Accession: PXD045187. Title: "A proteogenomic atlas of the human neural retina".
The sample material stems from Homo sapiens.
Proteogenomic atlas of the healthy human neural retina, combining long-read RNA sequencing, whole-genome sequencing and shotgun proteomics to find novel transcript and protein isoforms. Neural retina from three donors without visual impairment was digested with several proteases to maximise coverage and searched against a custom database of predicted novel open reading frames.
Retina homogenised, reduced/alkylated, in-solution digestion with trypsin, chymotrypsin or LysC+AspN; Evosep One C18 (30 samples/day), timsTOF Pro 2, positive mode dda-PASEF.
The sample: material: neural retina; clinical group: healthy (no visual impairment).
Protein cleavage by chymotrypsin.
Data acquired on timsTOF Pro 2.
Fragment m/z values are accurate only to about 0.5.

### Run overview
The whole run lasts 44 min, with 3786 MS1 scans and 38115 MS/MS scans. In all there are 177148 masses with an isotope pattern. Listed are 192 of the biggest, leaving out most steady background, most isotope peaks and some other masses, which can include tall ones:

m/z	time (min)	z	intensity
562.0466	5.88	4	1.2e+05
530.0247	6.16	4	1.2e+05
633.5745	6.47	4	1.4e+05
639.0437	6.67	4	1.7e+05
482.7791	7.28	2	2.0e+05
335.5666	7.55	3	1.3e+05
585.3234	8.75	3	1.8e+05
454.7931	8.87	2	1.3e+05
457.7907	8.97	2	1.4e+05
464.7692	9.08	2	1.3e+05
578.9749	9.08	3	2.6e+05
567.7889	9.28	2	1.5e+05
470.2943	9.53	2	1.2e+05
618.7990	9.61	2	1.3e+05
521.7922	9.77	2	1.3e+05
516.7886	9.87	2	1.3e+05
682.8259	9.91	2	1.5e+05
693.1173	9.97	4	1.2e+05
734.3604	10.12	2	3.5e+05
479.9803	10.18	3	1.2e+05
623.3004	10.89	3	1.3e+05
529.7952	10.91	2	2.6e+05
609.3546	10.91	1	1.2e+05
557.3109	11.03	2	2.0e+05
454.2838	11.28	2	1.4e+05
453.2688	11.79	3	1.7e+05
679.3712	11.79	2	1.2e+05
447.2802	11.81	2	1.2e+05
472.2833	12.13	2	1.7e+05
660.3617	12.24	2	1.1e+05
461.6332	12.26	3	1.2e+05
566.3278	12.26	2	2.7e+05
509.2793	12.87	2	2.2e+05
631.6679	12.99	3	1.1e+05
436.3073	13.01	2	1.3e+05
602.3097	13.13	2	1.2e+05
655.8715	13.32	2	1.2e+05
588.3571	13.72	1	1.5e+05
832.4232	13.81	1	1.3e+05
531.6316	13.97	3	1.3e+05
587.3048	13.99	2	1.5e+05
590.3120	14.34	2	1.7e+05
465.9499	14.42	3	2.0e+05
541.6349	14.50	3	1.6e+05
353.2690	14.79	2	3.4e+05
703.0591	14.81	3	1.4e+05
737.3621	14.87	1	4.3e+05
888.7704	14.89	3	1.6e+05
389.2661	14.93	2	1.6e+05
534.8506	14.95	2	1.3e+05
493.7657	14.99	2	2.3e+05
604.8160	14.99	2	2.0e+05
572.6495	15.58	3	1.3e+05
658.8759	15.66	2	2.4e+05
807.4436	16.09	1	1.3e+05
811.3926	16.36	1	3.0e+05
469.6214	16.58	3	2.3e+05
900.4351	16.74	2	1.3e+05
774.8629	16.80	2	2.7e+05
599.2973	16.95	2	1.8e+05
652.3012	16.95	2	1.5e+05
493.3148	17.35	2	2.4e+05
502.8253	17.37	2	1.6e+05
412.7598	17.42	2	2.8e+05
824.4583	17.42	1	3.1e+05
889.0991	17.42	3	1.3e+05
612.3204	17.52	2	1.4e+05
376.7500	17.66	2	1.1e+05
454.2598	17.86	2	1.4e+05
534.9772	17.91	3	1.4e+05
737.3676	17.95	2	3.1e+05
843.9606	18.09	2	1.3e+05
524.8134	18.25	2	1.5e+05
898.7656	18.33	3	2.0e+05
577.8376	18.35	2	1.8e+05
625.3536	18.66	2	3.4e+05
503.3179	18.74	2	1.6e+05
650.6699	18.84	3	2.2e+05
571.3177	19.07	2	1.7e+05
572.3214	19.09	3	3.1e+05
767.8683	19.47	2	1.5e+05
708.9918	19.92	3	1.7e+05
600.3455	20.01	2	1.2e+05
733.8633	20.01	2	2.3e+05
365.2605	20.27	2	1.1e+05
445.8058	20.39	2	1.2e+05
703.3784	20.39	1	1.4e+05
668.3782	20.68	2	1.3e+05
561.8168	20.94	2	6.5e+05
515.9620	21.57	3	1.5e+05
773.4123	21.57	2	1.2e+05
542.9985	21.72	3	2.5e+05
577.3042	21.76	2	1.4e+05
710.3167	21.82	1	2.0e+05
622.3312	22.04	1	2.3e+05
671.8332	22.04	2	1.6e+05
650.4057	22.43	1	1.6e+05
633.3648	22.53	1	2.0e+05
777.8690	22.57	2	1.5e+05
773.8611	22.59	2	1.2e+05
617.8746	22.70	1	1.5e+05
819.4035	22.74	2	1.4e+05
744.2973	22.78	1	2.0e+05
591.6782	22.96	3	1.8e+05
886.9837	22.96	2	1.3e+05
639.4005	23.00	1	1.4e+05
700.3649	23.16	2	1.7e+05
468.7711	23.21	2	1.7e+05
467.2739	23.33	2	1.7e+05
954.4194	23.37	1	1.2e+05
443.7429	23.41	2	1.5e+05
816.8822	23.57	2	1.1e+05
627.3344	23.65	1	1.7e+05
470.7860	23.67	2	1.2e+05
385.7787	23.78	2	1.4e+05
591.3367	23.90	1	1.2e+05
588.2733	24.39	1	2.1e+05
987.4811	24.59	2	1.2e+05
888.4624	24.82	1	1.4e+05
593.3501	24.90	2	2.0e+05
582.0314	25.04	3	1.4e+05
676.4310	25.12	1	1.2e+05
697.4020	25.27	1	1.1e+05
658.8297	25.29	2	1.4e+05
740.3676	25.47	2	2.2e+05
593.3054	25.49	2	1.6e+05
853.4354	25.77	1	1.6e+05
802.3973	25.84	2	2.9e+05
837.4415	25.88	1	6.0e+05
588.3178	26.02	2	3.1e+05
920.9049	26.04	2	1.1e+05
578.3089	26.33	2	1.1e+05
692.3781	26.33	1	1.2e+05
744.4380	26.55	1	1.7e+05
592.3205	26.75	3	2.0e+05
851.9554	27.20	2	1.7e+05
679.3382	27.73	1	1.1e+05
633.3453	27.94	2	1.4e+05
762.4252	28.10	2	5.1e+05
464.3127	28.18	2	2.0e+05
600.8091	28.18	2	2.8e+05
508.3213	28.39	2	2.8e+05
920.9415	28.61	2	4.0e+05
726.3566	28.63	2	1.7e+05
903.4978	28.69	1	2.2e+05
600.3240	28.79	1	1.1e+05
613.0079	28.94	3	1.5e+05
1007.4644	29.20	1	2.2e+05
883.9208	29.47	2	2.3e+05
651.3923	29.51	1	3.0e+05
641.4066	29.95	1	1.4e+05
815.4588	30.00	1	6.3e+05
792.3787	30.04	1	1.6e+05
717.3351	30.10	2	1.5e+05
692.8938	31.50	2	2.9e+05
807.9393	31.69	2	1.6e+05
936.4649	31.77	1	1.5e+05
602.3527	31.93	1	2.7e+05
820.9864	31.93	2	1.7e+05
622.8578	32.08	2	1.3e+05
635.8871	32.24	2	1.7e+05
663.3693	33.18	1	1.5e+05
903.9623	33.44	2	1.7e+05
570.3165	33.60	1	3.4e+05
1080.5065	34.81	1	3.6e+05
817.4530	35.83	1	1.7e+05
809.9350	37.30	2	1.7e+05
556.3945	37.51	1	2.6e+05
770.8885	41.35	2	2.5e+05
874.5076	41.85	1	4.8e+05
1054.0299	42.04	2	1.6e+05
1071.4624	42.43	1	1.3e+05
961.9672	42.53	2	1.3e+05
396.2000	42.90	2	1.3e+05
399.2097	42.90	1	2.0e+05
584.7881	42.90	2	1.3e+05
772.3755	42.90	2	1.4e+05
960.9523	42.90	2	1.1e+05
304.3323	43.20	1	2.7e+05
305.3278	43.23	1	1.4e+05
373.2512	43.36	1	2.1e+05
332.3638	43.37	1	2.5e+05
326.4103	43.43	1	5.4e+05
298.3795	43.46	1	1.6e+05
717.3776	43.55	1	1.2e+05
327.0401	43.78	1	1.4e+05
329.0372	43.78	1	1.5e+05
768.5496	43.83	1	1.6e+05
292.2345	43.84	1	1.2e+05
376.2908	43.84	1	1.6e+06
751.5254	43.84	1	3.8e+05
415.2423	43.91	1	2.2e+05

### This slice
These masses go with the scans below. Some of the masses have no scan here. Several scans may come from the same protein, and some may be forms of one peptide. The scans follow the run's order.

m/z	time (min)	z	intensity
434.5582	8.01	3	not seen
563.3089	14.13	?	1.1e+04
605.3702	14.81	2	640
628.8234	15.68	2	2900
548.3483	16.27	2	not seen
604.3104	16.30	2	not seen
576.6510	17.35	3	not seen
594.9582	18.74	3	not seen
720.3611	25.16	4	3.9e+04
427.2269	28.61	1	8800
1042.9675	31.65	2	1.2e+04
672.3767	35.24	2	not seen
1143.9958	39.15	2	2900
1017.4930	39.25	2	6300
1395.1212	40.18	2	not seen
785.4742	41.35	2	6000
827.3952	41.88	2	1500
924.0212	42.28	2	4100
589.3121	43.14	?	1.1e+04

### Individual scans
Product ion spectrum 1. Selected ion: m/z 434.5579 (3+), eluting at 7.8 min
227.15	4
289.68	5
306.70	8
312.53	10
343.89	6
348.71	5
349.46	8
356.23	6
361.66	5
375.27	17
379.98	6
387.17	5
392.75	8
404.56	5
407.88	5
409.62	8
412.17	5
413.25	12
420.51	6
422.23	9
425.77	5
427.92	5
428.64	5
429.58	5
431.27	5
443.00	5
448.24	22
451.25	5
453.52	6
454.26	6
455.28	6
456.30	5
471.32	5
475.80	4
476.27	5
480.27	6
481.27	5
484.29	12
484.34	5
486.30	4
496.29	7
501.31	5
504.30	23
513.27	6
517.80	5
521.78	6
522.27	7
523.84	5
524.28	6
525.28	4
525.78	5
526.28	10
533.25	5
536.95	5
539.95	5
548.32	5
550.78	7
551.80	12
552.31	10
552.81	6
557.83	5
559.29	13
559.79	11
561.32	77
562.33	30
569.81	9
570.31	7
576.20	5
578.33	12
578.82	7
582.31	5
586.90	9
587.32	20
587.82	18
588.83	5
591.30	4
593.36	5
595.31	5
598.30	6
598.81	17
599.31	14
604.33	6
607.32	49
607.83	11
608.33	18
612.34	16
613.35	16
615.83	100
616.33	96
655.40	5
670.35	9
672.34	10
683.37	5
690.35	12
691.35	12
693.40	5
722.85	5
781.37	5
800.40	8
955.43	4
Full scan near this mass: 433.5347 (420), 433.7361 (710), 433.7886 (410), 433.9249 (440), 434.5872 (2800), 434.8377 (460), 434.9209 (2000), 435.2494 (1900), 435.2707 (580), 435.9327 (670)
Peptide matches: {"AGARQQEGESRL": "99%"}
Protein: L-lactate dehydrogenase A chain (LDHA, P00338)
Annotation:
615.83 y11++
561.32 y5
562.33 y5 isotope
504.30 y4
587.32 y10++
375.27 y3
612.34 b6
551.80 y9++
690.35 y6
484.29 b5
578.33 y10-H2O++
672.34 y6-H2O
800.40 y7-H2O
306.70 b6++
356.23 b4
486.30 y4-H2O

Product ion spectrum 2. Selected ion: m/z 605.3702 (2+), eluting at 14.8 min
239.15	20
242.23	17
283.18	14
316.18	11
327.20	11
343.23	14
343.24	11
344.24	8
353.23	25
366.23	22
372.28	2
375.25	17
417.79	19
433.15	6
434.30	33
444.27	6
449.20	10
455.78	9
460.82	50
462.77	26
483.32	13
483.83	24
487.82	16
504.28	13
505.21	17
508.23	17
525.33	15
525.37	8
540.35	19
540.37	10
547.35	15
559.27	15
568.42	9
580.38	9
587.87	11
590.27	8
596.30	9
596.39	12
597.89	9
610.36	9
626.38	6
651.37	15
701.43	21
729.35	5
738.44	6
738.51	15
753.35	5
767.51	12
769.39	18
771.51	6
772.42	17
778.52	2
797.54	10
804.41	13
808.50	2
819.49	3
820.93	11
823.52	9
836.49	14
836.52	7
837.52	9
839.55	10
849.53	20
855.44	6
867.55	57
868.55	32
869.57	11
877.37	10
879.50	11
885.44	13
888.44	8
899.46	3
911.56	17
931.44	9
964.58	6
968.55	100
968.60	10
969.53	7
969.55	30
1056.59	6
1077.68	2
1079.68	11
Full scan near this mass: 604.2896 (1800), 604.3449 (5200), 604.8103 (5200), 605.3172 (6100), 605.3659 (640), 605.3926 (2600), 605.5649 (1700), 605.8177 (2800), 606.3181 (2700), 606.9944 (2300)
Peptide matches: {"LKGLPTRTPLN": "98%"}
Protein: Isoform 2 of Echinoderm microtubule-associated protein-like 2 (EML2, O95834-2) (or a close relative)
Annotation:
968.55 y9
867.55 b8
434.30 b8++
868.55 b8 isotope
701.43 y6
849.53 b8-H2O
242.23 b2
911.56 y8
343.23 y3
596.39 precursor-H2O++
1079.68 y10-NH3
610.36 b6
738.44 a7
444.27 y4
964.58 b9
1077.68 b10

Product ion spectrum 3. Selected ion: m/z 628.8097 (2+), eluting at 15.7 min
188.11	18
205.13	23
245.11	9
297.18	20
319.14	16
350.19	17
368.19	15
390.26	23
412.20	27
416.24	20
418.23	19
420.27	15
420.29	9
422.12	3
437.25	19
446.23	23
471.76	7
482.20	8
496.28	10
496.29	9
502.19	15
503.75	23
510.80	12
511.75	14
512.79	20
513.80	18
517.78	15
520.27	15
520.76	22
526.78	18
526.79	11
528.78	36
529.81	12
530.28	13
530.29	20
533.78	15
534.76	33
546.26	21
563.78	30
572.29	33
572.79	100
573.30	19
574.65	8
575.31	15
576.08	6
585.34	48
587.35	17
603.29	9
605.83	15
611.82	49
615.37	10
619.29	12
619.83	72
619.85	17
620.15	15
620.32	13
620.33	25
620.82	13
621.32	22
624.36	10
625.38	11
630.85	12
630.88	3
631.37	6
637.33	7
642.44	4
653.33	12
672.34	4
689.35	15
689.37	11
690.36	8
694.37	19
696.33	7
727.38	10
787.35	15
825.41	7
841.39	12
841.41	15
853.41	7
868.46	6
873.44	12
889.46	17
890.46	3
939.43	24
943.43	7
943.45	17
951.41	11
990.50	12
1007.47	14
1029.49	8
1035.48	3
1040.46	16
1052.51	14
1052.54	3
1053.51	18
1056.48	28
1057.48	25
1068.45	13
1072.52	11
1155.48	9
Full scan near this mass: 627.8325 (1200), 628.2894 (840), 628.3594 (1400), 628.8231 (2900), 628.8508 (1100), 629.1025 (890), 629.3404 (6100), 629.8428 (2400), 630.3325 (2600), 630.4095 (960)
Peptide matches: {"LSNTNCKKYW": "99%"}
Protein: Chymotrypsinogen A (P00766, Bos taurus), a common contaminant
Annotation:
619.83 precursor-H2O++
528.78 y8++
572.29 y9++
1056.48 y8
205.13 y1
416.24 b4
530.29 b5
297.18 b3-H2O
889.46 b8
350.19 y2-H2O
368.19 y2
841.41 y6
1052.51 b9
727.38 y5
496.28 y3
624.36 y4
615.37 b6-H2O
471.76 y7++
890.46 b8 isotope
1035.48 b9-NH3

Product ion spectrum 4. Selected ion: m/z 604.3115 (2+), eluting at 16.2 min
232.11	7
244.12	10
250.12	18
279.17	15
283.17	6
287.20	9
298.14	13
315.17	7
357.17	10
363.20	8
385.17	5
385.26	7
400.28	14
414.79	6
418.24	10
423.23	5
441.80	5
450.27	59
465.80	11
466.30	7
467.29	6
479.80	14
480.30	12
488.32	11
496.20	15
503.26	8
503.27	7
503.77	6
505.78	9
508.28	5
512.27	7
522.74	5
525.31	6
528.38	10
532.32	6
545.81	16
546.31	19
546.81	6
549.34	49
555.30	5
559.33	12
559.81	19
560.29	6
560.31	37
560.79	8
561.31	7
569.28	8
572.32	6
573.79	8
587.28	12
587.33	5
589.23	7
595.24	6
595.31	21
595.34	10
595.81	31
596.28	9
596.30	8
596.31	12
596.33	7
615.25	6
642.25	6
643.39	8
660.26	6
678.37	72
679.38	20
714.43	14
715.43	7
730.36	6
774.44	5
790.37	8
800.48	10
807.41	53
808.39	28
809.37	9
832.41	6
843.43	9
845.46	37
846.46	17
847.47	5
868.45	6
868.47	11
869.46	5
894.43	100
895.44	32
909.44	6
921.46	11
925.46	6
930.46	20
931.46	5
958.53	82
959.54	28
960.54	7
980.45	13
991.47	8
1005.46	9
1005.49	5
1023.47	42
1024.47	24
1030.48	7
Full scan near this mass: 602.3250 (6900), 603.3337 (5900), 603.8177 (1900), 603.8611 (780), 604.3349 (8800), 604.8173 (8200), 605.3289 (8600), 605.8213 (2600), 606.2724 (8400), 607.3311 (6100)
Peptide matches: {"GTKIKDAMIC(cam)A": "99%"}
Protein: Chymotrypsinogen A (P00766, Bos taurus), a common contaminant
Annotation:
958.53 b9
845.46 b8
959.54 b9 isotope
595.31 precursor-H2O++
250.12 y2
846.46 b8 isotope
400.28 b4
714.43 b7
921.46 y8
528.38 b5
287.20 b3
363.20 y3
790.37 y7-H2O
643.39 b6
232.11 y2-H2O
715.43 b7 isotope

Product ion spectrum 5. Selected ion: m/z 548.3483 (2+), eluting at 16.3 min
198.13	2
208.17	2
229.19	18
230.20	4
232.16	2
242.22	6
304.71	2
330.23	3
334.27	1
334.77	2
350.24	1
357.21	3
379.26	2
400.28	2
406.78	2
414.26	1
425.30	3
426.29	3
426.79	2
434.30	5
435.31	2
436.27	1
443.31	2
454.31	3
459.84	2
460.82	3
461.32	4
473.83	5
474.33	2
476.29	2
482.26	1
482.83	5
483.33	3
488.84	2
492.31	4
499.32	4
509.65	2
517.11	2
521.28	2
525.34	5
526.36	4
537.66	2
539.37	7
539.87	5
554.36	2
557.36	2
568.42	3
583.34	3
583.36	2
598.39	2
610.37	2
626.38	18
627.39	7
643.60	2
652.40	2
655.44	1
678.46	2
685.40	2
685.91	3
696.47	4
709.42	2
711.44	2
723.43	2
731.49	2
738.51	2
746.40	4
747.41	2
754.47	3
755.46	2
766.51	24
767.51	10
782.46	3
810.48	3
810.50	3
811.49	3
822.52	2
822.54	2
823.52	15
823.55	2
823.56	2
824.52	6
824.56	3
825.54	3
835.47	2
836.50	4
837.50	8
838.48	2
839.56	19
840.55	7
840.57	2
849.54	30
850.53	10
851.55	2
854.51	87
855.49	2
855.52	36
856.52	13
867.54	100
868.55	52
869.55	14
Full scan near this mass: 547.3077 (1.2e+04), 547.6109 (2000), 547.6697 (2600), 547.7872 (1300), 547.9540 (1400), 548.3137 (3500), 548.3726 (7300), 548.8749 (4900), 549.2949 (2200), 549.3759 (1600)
Against scan 2, the neutral mass is about 114.04 Da lighter. Shared peaks include scan 2's b2 and b8. Moved by the same mass: scan 2's y3 to 229.19 (y2 here), y4 to 330.23 (y3 here), y9 to 854.51 (y8 here).
Peptide matches: {"LKGLPTRTPL": "95%"}
Protein: Isoform 2 of Echinoderm microtubule-associated protein-like 2 (EML2, O95834-2) (or a close relative)
Annotation:
867.54 b8
854.51 y8
868.55 b8 isotope
849.54 b8-H2O
766.51 b7
839.56 a8
229.19 y2
767.51 b7 isotope
837.50 y8-NH3
242.22 b2
492.31 b5-NH3
836.50 y8-H2O
330.23 y3
738.51 a7
838.48 y8-NH3 isotope
855.49 y8 isotope

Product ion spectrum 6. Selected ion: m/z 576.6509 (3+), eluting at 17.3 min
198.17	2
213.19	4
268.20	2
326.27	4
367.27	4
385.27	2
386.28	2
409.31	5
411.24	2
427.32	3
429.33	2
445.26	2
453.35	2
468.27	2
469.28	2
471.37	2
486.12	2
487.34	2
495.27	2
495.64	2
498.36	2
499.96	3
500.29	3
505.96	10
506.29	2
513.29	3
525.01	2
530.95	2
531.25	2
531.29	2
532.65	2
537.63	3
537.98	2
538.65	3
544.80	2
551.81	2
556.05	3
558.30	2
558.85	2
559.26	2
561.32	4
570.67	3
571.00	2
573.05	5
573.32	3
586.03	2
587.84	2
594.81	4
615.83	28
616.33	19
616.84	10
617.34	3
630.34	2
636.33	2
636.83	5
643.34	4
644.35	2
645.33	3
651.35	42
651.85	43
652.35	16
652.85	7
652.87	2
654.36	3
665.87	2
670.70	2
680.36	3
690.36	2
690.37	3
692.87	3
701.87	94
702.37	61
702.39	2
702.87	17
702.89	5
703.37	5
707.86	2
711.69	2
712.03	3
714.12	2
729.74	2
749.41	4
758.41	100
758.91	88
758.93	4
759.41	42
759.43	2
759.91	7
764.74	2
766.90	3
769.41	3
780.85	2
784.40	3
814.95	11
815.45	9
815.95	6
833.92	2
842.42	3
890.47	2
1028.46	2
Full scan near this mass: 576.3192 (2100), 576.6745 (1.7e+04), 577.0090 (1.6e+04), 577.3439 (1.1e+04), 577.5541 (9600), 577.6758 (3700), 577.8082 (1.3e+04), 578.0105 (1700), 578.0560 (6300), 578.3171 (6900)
Against scan 1, this peptide measures about 426.28 Da heavier. Shared peaks include that scan's y5, y6 and y11++.
Peptide matches: {"VIITAGARQQEGESRL": "99%"}
Protein: L-lactate dehydrogenase A chain (LDHA, P00338)
Annotation:
758.41 y14++
701.87 y13++
651.35 y12++
615.83 y11++
814.95 y15++
505.96 y14+++
326.27 b3
561.32 y5
213.19 b2
427.32 b4
690.37 y6

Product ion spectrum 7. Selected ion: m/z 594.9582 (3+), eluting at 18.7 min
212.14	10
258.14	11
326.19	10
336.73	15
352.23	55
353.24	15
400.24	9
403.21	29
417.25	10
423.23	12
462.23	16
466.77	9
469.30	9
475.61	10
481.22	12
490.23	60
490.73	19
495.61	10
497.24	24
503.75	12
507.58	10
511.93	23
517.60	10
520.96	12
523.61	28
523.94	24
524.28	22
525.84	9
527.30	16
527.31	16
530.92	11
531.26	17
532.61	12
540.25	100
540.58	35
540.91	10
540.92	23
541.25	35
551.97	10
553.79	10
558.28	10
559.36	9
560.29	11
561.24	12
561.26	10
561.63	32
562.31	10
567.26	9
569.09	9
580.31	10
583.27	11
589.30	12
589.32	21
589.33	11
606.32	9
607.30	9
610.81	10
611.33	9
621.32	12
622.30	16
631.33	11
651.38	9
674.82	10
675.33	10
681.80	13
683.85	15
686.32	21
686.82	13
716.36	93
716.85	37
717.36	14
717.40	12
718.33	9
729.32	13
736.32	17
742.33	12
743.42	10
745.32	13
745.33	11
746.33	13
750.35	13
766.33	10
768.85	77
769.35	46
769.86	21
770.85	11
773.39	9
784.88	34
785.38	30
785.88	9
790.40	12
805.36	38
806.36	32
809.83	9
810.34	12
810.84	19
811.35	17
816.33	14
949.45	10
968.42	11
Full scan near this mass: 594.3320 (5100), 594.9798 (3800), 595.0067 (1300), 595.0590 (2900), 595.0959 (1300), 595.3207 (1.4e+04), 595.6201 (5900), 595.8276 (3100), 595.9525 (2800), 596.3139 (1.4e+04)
Peptide matches: {"TLHPDLGTDKDKEQW": "50%"}
Protein: L-lactate dehydrogenase A chain (LDHA, P00338), if the peptide is right
Annotation:
540.25 b10++
716.36 y12++
352.23 b3
784.88 y13++
561.63 y14+++
462.23 y3
353.24 b3 isotope
553.79 y9++

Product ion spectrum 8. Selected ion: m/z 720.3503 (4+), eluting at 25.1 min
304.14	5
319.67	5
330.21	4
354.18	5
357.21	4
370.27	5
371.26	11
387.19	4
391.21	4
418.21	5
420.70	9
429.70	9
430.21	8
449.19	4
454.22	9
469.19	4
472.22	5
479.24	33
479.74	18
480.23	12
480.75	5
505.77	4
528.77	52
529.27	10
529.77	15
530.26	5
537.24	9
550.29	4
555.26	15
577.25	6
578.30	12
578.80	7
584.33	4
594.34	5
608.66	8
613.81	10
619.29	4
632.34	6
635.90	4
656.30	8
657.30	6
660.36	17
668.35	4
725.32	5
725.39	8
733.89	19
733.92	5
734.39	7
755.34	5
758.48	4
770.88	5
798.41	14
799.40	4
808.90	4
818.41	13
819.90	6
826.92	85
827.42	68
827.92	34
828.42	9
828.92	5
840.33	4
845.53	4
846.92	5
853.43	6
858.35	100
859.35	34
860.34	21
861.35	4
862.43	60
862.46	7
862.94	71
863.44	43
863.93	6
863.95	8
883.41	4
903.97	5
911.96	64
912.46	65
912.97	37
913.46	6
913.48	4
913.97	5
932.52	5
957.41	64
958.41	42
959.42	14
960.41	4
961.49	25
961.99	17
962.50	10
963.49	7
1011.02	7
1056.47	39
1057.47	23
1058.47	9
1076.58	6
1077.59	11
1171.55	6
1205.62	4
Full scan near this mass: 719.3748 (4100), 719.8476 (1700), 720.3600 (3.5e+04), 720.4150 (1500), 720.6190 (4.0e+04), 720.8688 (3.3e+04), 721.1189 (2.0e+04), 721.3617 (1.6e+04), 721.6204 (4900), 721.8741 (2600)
Peptide matches: {"HC(cam)GVTTSDVVVAGEFDQGSSSEKIQKL": "99%"}
Protein: Chymotrypsinogen A (P00766, Bos taurus), a common contaminant
Annotation:
858.35 b8
826.92 y15++
911.96 y17++
957.41 b9
862.43 y16++
528.77 b10++
958.41 b9 isotope
1056.47 b10
859.35 b8 isotope
479.24 b9++
961.49 y18++
1057.47 b10 isotope
733.89 y13++
660.36 y12++
555.26 b5
798.41 y14++
578.30 b11++
371.26 y3-NH3
613.81 b12++
454.22 b4
429.70 b8++
537.24 b5-H2O
656.30 b6
1011.02 y19++
1076.58 y10
932.52 y8
758.48 y6
840.33 b8-H2O
845.53 y7

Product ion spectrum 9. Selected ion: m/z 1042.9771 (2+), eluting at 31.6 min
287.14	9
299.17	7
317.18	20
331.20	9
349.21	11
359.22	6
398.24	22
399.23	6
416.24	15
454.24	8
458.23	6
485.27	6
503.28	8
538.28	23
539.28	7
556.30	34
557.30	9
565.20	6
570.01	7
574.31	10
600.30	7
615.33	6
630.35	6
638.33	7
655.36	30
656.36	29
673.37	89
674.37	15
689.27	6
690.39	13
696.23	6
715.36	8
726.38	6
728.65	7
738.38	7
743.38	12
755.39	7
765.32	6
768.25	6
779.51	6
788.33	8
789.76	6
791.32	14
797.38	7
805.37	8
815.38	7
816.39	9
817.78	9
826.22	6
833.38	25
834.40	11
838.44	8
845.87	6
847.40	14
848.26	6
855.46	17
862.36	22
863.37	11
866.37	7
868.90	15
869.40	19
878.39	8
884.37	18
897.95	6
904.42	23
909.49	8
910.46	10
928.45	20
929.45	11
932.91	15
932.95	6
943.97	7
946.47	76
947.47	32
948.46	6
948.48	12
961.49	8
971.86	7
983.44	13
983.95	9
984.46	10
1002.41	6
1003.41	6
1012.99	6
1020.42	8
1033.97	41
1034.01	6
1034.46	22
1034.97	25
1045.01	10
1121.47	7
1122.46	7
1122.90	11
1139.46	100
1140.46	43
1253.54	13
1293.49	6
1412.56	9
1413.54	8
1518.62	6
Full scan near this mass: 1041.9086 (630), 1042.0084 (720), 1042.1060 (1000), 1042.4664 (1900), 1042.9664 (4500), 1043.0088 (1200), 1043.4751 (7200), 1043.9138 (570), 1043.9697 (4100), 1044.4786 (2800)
Peptide matches: {"SQTVSAVC(cam)LPSASDDFAAGTT": "99%"}
Protein: Chymotrypsinogen A (P00766, Bos taurus), a common contaminant
Annotation:
1139.46 y12
673.37 b7
946.47 b9
1140.46 y12 isotope
1033.97 precursor-H2O++
556.30 b6-H2O
947.47 b9 isotope
655.36 b7-H2O
833.38 b8
398.24 b4-H2O
928.45 b9-H2O
317.18 b3
884.37 y9
674.37 b7 isotope
416.24 b4
349.21 y4
834.40 b8 isotope
574.31 b6
331.20 y4-H2O
1412.56 y14
816.39 b8-NH3
503.28 b5
1413.54 y14 isotope
805.37 a8
815.38 b8-H2O
1121.47 y12-H2O
299.17 b3-H2O
797.38 y8
866.37 y9-H2O
485.27 b5-H2O
1518.62 b15

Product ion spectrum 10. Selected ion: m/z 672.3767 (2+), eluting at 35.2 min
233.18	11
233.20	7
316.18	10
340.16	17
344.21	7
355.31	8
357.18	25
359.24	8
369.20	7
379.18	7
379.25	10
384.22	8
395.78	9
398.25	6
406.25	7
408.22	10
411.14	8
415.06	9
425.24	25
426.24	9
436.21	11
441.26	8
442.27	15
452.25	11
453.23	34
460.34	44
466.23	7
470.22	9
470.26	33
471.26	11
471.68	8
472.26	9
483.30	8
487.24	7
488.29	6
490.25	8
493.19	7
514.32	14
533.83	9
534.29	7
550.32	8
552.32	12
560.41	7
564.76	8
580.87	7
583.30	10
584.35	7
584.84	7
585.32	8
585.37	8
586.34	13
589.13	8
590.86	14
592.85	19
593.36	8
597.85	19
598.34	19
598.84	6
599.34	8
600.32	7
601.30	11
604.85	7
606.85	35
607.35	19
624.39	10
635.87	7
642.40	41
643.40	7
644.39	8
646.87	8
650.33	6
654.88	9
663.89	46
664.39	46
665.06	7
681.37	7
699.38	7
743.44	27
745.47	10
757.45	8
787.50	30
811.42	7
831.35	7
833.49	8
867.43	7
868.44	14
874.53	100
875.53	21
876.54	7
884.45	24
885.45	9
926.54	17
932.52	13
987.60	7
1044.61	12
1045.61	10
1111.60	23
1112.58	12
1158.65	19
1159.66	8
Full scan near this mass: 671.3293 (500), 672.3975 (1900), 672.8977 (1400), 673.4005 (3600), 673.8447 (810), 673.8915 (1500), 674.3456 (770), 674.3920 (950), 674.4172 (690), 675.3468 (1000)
Peptide matches: {"GQNGISDLVKVTL": "99%"}
Protein: L-lactate dehydrogenase A chain (LDHA, P00338)
Annotation:
874.53 y8
460.34 y4
606.85 b12++
453.23 b5-NH3
470.26 b5
787.50 y7
357.18 b4
884.45 b9
1111.60 b11
875.53 y8 isotope
1158.65 y11
340.16 b4-NH3
442.27 a5 or y4-H2O
1112.58 b11 isotope
1044.61 y10
471.26 b5 isotope
233.18 y2
452.25 b5-H2O
1045.61 y10 isotope
885.45 b9 isotope
1159.66 y11 isotope
867.43 b9-NH3
987.60 y9

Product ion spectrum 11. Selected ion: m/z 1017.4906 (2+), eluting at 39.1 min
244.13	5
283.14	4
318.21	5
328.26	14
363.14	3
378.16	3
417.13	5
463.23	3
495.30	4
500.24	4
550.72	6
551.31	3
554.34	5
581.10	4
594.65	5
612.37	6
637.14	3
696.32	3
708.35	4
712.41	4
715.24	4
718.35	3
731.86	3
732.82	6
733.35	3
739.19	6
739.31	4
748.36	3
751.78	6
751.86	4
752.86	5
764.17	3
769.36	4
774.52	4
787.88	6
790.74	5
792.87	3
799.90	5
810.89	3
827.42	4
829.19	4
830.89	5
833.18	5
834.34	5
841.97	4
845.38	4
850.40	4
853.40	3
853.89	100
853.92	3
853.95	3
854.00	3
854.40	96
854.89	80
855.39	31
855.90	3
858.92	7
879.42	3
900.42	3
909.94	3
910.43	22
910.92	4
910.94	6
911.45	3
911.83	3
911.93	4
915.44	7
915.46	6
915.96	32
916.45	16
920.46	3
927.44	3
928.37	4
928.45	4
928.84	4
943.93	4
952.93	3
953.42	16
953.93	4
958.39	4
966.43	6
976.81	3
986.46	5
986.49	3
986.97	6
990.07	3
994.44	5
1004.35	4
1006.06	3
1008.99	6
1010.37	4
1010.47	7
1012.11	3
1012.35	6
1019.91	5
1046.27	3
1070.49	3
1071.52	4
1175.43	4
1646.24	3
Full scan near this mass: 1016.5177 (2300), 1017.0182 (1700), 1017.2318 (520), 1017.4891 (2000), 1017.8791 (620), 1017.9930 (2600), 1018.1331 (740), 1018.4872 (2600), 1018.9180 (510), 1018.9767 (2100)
Peptide matches: none found

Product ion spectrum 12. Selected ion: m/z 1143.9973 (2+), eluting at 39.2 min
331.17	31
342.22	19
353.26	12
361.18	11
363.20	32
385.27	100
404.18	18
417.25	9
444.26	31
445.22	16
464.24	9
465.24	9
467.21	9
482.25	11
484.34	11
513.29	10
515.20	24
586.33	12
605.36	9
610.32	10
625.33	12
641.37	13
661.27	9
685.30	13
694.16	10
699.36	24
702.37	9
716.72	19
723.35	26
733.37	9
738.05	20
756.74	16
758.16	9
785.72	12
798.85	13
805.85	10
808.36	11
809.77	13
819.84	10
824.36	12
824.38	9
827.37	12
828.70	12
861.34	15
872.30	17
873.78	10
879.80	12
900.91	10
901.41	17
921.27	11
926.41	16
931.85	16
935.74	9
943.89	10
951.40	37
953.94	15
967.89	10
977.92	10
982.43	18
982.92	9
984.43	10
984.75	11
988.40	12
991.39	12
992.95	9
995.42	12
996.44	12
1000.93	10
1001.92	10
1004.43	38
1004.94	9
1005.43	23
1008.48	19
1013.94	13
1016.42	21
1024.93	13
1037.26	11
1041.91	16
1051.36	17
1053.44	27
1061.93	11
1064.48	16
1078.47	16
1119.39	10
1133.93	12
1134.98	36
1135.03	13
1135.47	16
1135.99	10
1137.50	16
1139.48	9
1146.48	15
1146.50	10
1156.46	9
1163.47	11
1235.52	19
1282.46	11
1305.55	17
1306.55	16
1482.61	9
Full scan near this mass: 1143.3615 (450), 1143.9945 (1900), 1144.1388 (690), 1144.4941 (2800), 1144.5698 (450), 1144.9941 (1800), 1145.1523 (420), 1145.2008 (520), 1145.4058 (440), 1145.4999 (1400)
Peptide matches: {"AVC(cam)LPSASDDFAAGTTC(cam)VTTGW": "99%"}
Protein: Chymotrypsinogen A (P00766, Bos taurus), a common contaminant
Annotation:
1134.98 precursor-H2O++
363.20 y3
331.17 b3
444.26 b4
1053.44 y10
723.35 y6
699.36 b7
1016.42 b10
982.43 y9
901.41 b9
1305.55 b13
1306.55 b13 isotope
824.36 y7
988.40 a10
1163.47 b11
513.29 a5
610.32 b6-H2O
464.24 y4

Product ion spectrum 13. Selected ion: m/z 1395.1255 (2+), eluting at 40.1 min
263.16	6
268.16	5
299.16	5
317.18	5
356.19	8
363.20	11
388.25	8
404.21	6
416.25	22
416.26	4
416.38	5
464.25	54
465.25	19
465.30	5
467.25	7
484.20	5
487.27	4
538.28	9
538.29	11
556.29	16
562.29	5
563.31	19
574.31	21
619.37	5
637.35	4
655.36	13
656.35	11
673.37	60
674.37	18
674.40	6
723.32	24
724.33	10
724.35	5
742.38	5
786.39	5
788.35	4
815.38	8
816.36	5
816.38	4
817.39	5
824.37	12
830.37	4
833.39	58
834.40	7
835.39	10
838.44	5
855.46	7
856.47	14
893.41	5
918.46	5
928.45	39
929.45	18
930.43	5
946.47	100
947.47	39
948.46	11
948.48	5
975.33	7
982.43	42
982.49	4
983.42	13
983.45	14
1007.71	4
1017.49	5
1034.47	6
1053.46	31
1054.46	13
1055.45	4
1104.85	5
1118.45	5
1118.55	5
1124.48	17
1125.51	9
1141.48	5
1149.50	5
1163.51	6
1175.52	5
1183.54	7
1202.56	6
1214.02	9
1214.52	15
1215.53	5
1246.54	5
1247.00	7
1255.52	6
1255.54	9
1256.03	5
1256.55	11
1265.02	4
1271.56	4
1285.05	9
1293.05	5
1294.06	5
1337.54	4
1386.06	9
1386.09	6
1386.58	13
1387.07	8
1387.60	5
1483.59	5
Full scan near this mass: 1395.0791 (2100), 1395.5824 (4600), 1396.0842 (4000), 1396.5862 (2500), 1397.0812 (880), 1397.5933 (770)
Compared with scan 12, this peptide measures about 502.26 Da heavier. Shared peaks include that scan's y3, y4, y6, y7, y9 and y10. Moved by the same mass: that scan's b3 to 833.39 (b8 here), b4 to 946.47 (b9 here).
Peptide matches: {"SQTVSAVC(cam)LPSASDDFAAGTTC(cam)VTTGW": "99%"}
Protein: Chymotrypsinogen A (P00766, Bos taurus), a common contaminant
Annotation:
946.47 b9
673.37 b7
833.39 b8
464.25 y4
982.43 y9
947.47 b9 isotope
928.45 b9-H2O
1053.46 y10
723.32 y6
416.25 b4
574.31 b6
465.25 y4 isotope
563.31 y5
674.37 b7 isotope
1124.48 y11
556.29 b6-H2O
1054.46 y10 isotope
655.36 b7-H2O
1386.58 y13
824.37 y7
363.20 y3
724.33 y6 isotope
1125.51 y11 isotope
1386.06 precursor-H2O++
388.25 a4
815.38 b8-H2O
1183.54 b12-H2O
834.40 b8 isotope
918.46 a9
1483.59 y14-H2O
299.16 b3-H2O
317.18 b3

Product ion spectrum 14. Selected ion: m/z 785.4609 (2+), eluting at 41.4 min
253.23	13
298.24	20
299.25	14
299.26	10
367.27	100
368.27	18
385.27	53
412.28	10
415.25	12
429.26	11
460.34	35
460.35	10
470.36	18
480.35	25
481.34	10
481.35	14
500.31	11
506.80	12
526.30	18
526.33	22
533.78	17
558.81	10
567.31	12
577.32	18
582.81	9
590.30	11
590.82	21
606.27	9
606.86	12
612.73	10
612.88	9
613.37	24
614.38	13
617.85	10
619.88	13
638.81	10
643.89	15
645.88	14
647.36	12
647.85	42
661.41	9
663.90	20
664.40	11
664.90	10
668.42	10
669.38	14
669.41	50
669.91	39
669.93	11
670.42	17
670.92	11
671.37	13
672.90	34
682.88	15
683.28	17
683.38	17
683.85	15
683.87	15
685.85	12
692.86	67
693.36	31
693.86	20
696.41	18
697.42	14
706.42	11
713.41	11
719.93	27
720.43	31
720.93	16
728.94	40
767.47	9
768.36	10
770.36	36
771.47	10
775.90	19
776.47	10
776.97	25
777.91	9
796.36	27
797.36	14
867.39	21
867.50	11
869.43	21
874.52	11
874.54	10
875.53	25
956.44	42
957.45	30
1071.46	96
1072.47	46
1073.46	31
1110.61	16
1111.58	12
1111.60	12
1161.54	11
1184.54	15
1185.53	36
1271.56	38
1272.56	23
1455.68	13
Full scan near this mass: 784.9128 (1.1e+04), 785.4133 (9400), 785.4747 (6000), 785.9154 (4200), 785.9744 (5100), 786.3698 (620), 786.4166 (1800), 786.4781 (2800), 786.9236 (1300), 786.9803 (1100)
Relative to scan 10, this peptide measures about 226.17 Da heavier. Recurring here: that scan's y4 and y8. Moved by the same mass: that scan's b5 to 696.41 (b7 here), b9 to 1110.61 (b11 here).
Peptide matches: {"ILGQNGISDLVKVTL": "98%"}
Protein: L-lactate dehydrogenase A chain (LDHA, P00338)
Annotation:
669.41 b13++
728.94 y14++
460.34 y4
526.33 b5
696.41 b7
1110.61 b11
643.89 y12++
1111.58 b11 isotope
874.52 y8
776.47 precursor-H2O++
412.28 b4

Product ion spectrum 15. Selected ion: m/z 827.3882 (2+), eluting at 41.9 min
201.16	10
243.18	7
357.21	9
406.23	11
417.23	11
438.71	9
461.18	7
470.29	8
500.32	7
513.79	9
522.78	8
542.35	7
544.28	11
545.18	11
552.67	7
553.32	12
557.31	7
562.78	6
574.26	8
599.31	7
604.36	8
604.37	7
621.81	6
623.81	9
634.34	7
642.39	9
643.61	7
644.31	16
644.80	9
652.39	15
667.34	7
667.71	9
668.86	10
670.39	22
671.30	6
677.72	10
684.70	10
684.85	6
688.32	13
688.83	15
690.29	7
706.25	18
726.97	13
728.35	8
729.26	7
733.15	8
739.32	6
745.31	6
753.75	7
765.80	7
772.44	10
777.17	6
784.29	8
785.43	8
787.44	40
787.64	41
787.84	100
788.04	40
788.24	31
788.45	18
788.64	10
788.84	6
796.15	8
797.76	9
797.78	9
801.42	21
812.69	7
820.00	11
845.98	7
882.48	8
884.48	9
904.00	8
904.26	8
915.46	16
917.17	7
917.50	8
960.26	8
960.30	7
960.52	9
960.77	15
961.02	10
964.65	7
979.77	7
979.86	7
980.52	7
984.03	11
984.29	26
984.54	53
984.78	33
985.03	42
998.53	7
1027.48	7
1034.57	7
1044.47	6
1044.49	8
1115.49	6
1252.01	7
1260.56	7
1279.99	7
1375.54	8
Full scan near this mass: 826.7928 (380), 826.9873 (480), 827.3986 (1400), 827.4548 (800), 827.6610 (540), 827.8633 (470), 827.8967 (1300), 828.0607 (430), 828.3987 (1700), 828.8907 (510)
Peptide matches: {"IIGADTVMNESEDLF": "90%"}
Protein: Golgi reassembly-stacking protein 2 (GORASP2, Q9H8Y8)
Annotation:
984.54 y8
670.39 b7
801.42 b8
915.46 b9
652.39 b7-H2O
553.32 b6-H2O
642.39 a7
1044.49 b10
1375.54 b13
470.29 b5
1027.48 b10-NH3
1260.56 b12
671.30 b7 isotope
739.32 y6

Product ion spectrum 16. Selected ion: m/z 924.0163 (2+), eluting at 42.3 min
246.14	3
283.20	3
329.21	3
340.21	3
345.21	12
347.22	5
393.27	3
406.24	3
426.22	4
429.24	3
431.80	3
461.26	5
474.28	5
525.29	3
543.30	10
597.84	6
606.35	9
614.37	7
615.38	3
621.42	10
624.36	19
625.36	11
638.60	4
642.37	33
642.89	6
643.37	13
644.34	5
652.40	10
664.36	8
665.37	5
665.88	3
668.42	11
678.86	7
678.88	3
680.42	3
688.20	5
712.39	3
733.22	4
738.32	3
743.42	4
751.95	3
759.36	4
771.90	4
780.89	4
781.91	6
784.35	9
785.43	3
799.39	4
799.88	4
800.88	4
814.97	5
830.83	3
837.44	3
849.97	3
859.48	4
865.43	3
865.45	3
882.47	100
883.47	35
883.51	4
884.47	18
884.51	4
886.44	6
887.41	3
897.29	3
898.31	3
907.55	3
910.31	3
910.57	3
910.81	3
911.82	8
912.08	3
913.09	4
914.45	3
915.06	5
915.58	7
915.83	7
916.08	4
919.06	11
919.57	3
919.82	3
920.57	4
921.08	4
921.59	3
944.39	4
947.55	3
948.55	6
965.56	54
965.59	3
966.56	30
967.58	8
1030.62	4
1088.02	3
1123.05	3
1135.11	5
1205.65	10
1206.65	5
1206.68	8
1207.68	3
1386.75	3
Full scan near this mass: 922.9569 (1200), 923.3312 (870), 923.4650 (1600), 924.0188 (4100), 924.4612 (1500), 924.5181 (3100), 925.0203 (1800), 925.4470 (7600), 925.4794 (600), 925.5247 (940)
Peptide matches: {"STGVPTVPLLPPQVNQSL": "99%"}
Protein: Golgi reassembly-stacking protein 2 (GORASP2, Q9H8Y8)
Annotation:
882.47 y8
965.56 b10
883.47 y8 isotope
642.37 b7
624.36 b7-H2O
345.21 b4
1205.65 y11
543.30 b6
614.37 a7
347.22 y3
461.26 y4
1206.65 y11 isotope
865.43 y8-NH3
246.14 b3
947.55 b10-H2O
1386.75 b14
785.43 y7
329.21 y3-H2O
525.29 b6-H2O

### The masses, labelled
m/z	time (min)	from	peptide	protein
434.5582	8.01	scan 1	AGARQQEGESRL	LDHA
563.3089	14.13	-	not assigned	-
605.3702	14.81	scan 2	LKGLPTRTPLN	EML2 (or a close relative)
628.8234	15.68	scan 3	LSNTNCKKYW	Chymotrypsinogen A (P00766) of Bos taurus, a contaminant
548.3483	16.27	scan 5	LKGLPTRTPL	EML2 (or a close relative)
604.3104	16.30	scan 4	GTKIKDAMIC(cam)A	Chymotrypsinogen A (P00766) of Bos taurus, a contaminant
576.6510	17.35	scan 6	VIITAGARQQEGESRL	LDHA
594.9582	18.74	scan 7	TLHPDLGTDKDKEQW (uncertain)	LDHA, if the peptide is right
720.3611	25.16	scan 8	HC(cam)GVTTSDVVVAGEFDQGSSSEKIQKL	Chymotrypsinogen A (P00766) of Bos taurus, a contaminant
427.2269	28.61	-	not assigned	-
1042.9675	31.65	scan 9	SQTVSAVC(cam)LPSASDDFAAGTT	Chymotrypsinogen A (P00766) of Bos taurus, a contaminant
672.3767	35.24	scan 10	GQNGISDLVKVTL	LDHA
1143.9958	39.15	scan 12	AVC(cam)LPSASDDFAAGTTC(cam)VTTGW	Chymotrypsinogen A (P00766) of Bos taurus, a contaminant
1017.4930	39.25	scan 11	not assigned	-
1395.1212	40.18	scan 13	SQTVSAVC(cam)LPSASDDFAAGTTC(cam)VTTGW	Chymotrypsinogen A (P00766) of Bos taurus, a contaminant
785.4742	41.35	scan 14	ILGQNGISDLVKVTL	LDHA
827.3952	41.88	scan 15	IIGADTVMNESEDLF	GORASP2
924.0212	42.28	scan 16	STGVPTVPLLPPQVNQSL	GORASP2
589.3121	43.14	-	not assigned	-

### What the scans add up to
- Scans 1, 6, 10 and 14: 4 peptides of L-lactate dehydrogenase A chain (LDHA, P00338). These scans cover residues 92-107 and 294-308 of its 332 residues. Scan 7 may belong here too.
- Scans 2 and 5: 2 peptides of Isoform 2 of Echinoderm microtubule-associated protein-like 2 (EML2, O95834-2). These scans cover residues 81-91 of its 796 residues. Each could also come from a close relative.
- Scans 3, 4, 8, 9, 12 and 13: 6 peptides of Chymotrypsinogen A (P00766, Bos taurus), a common contaminant. These scans cover residues 57-83, 115-141 and 163-183 of its 245 residues.
- Scans 15 and 16: 2 peptides of Golgi reassembly-stacking protein 2 (GORASP2, Q9H8Y8). These scans cover residues 136-150 and 273-290 of its 452 residues.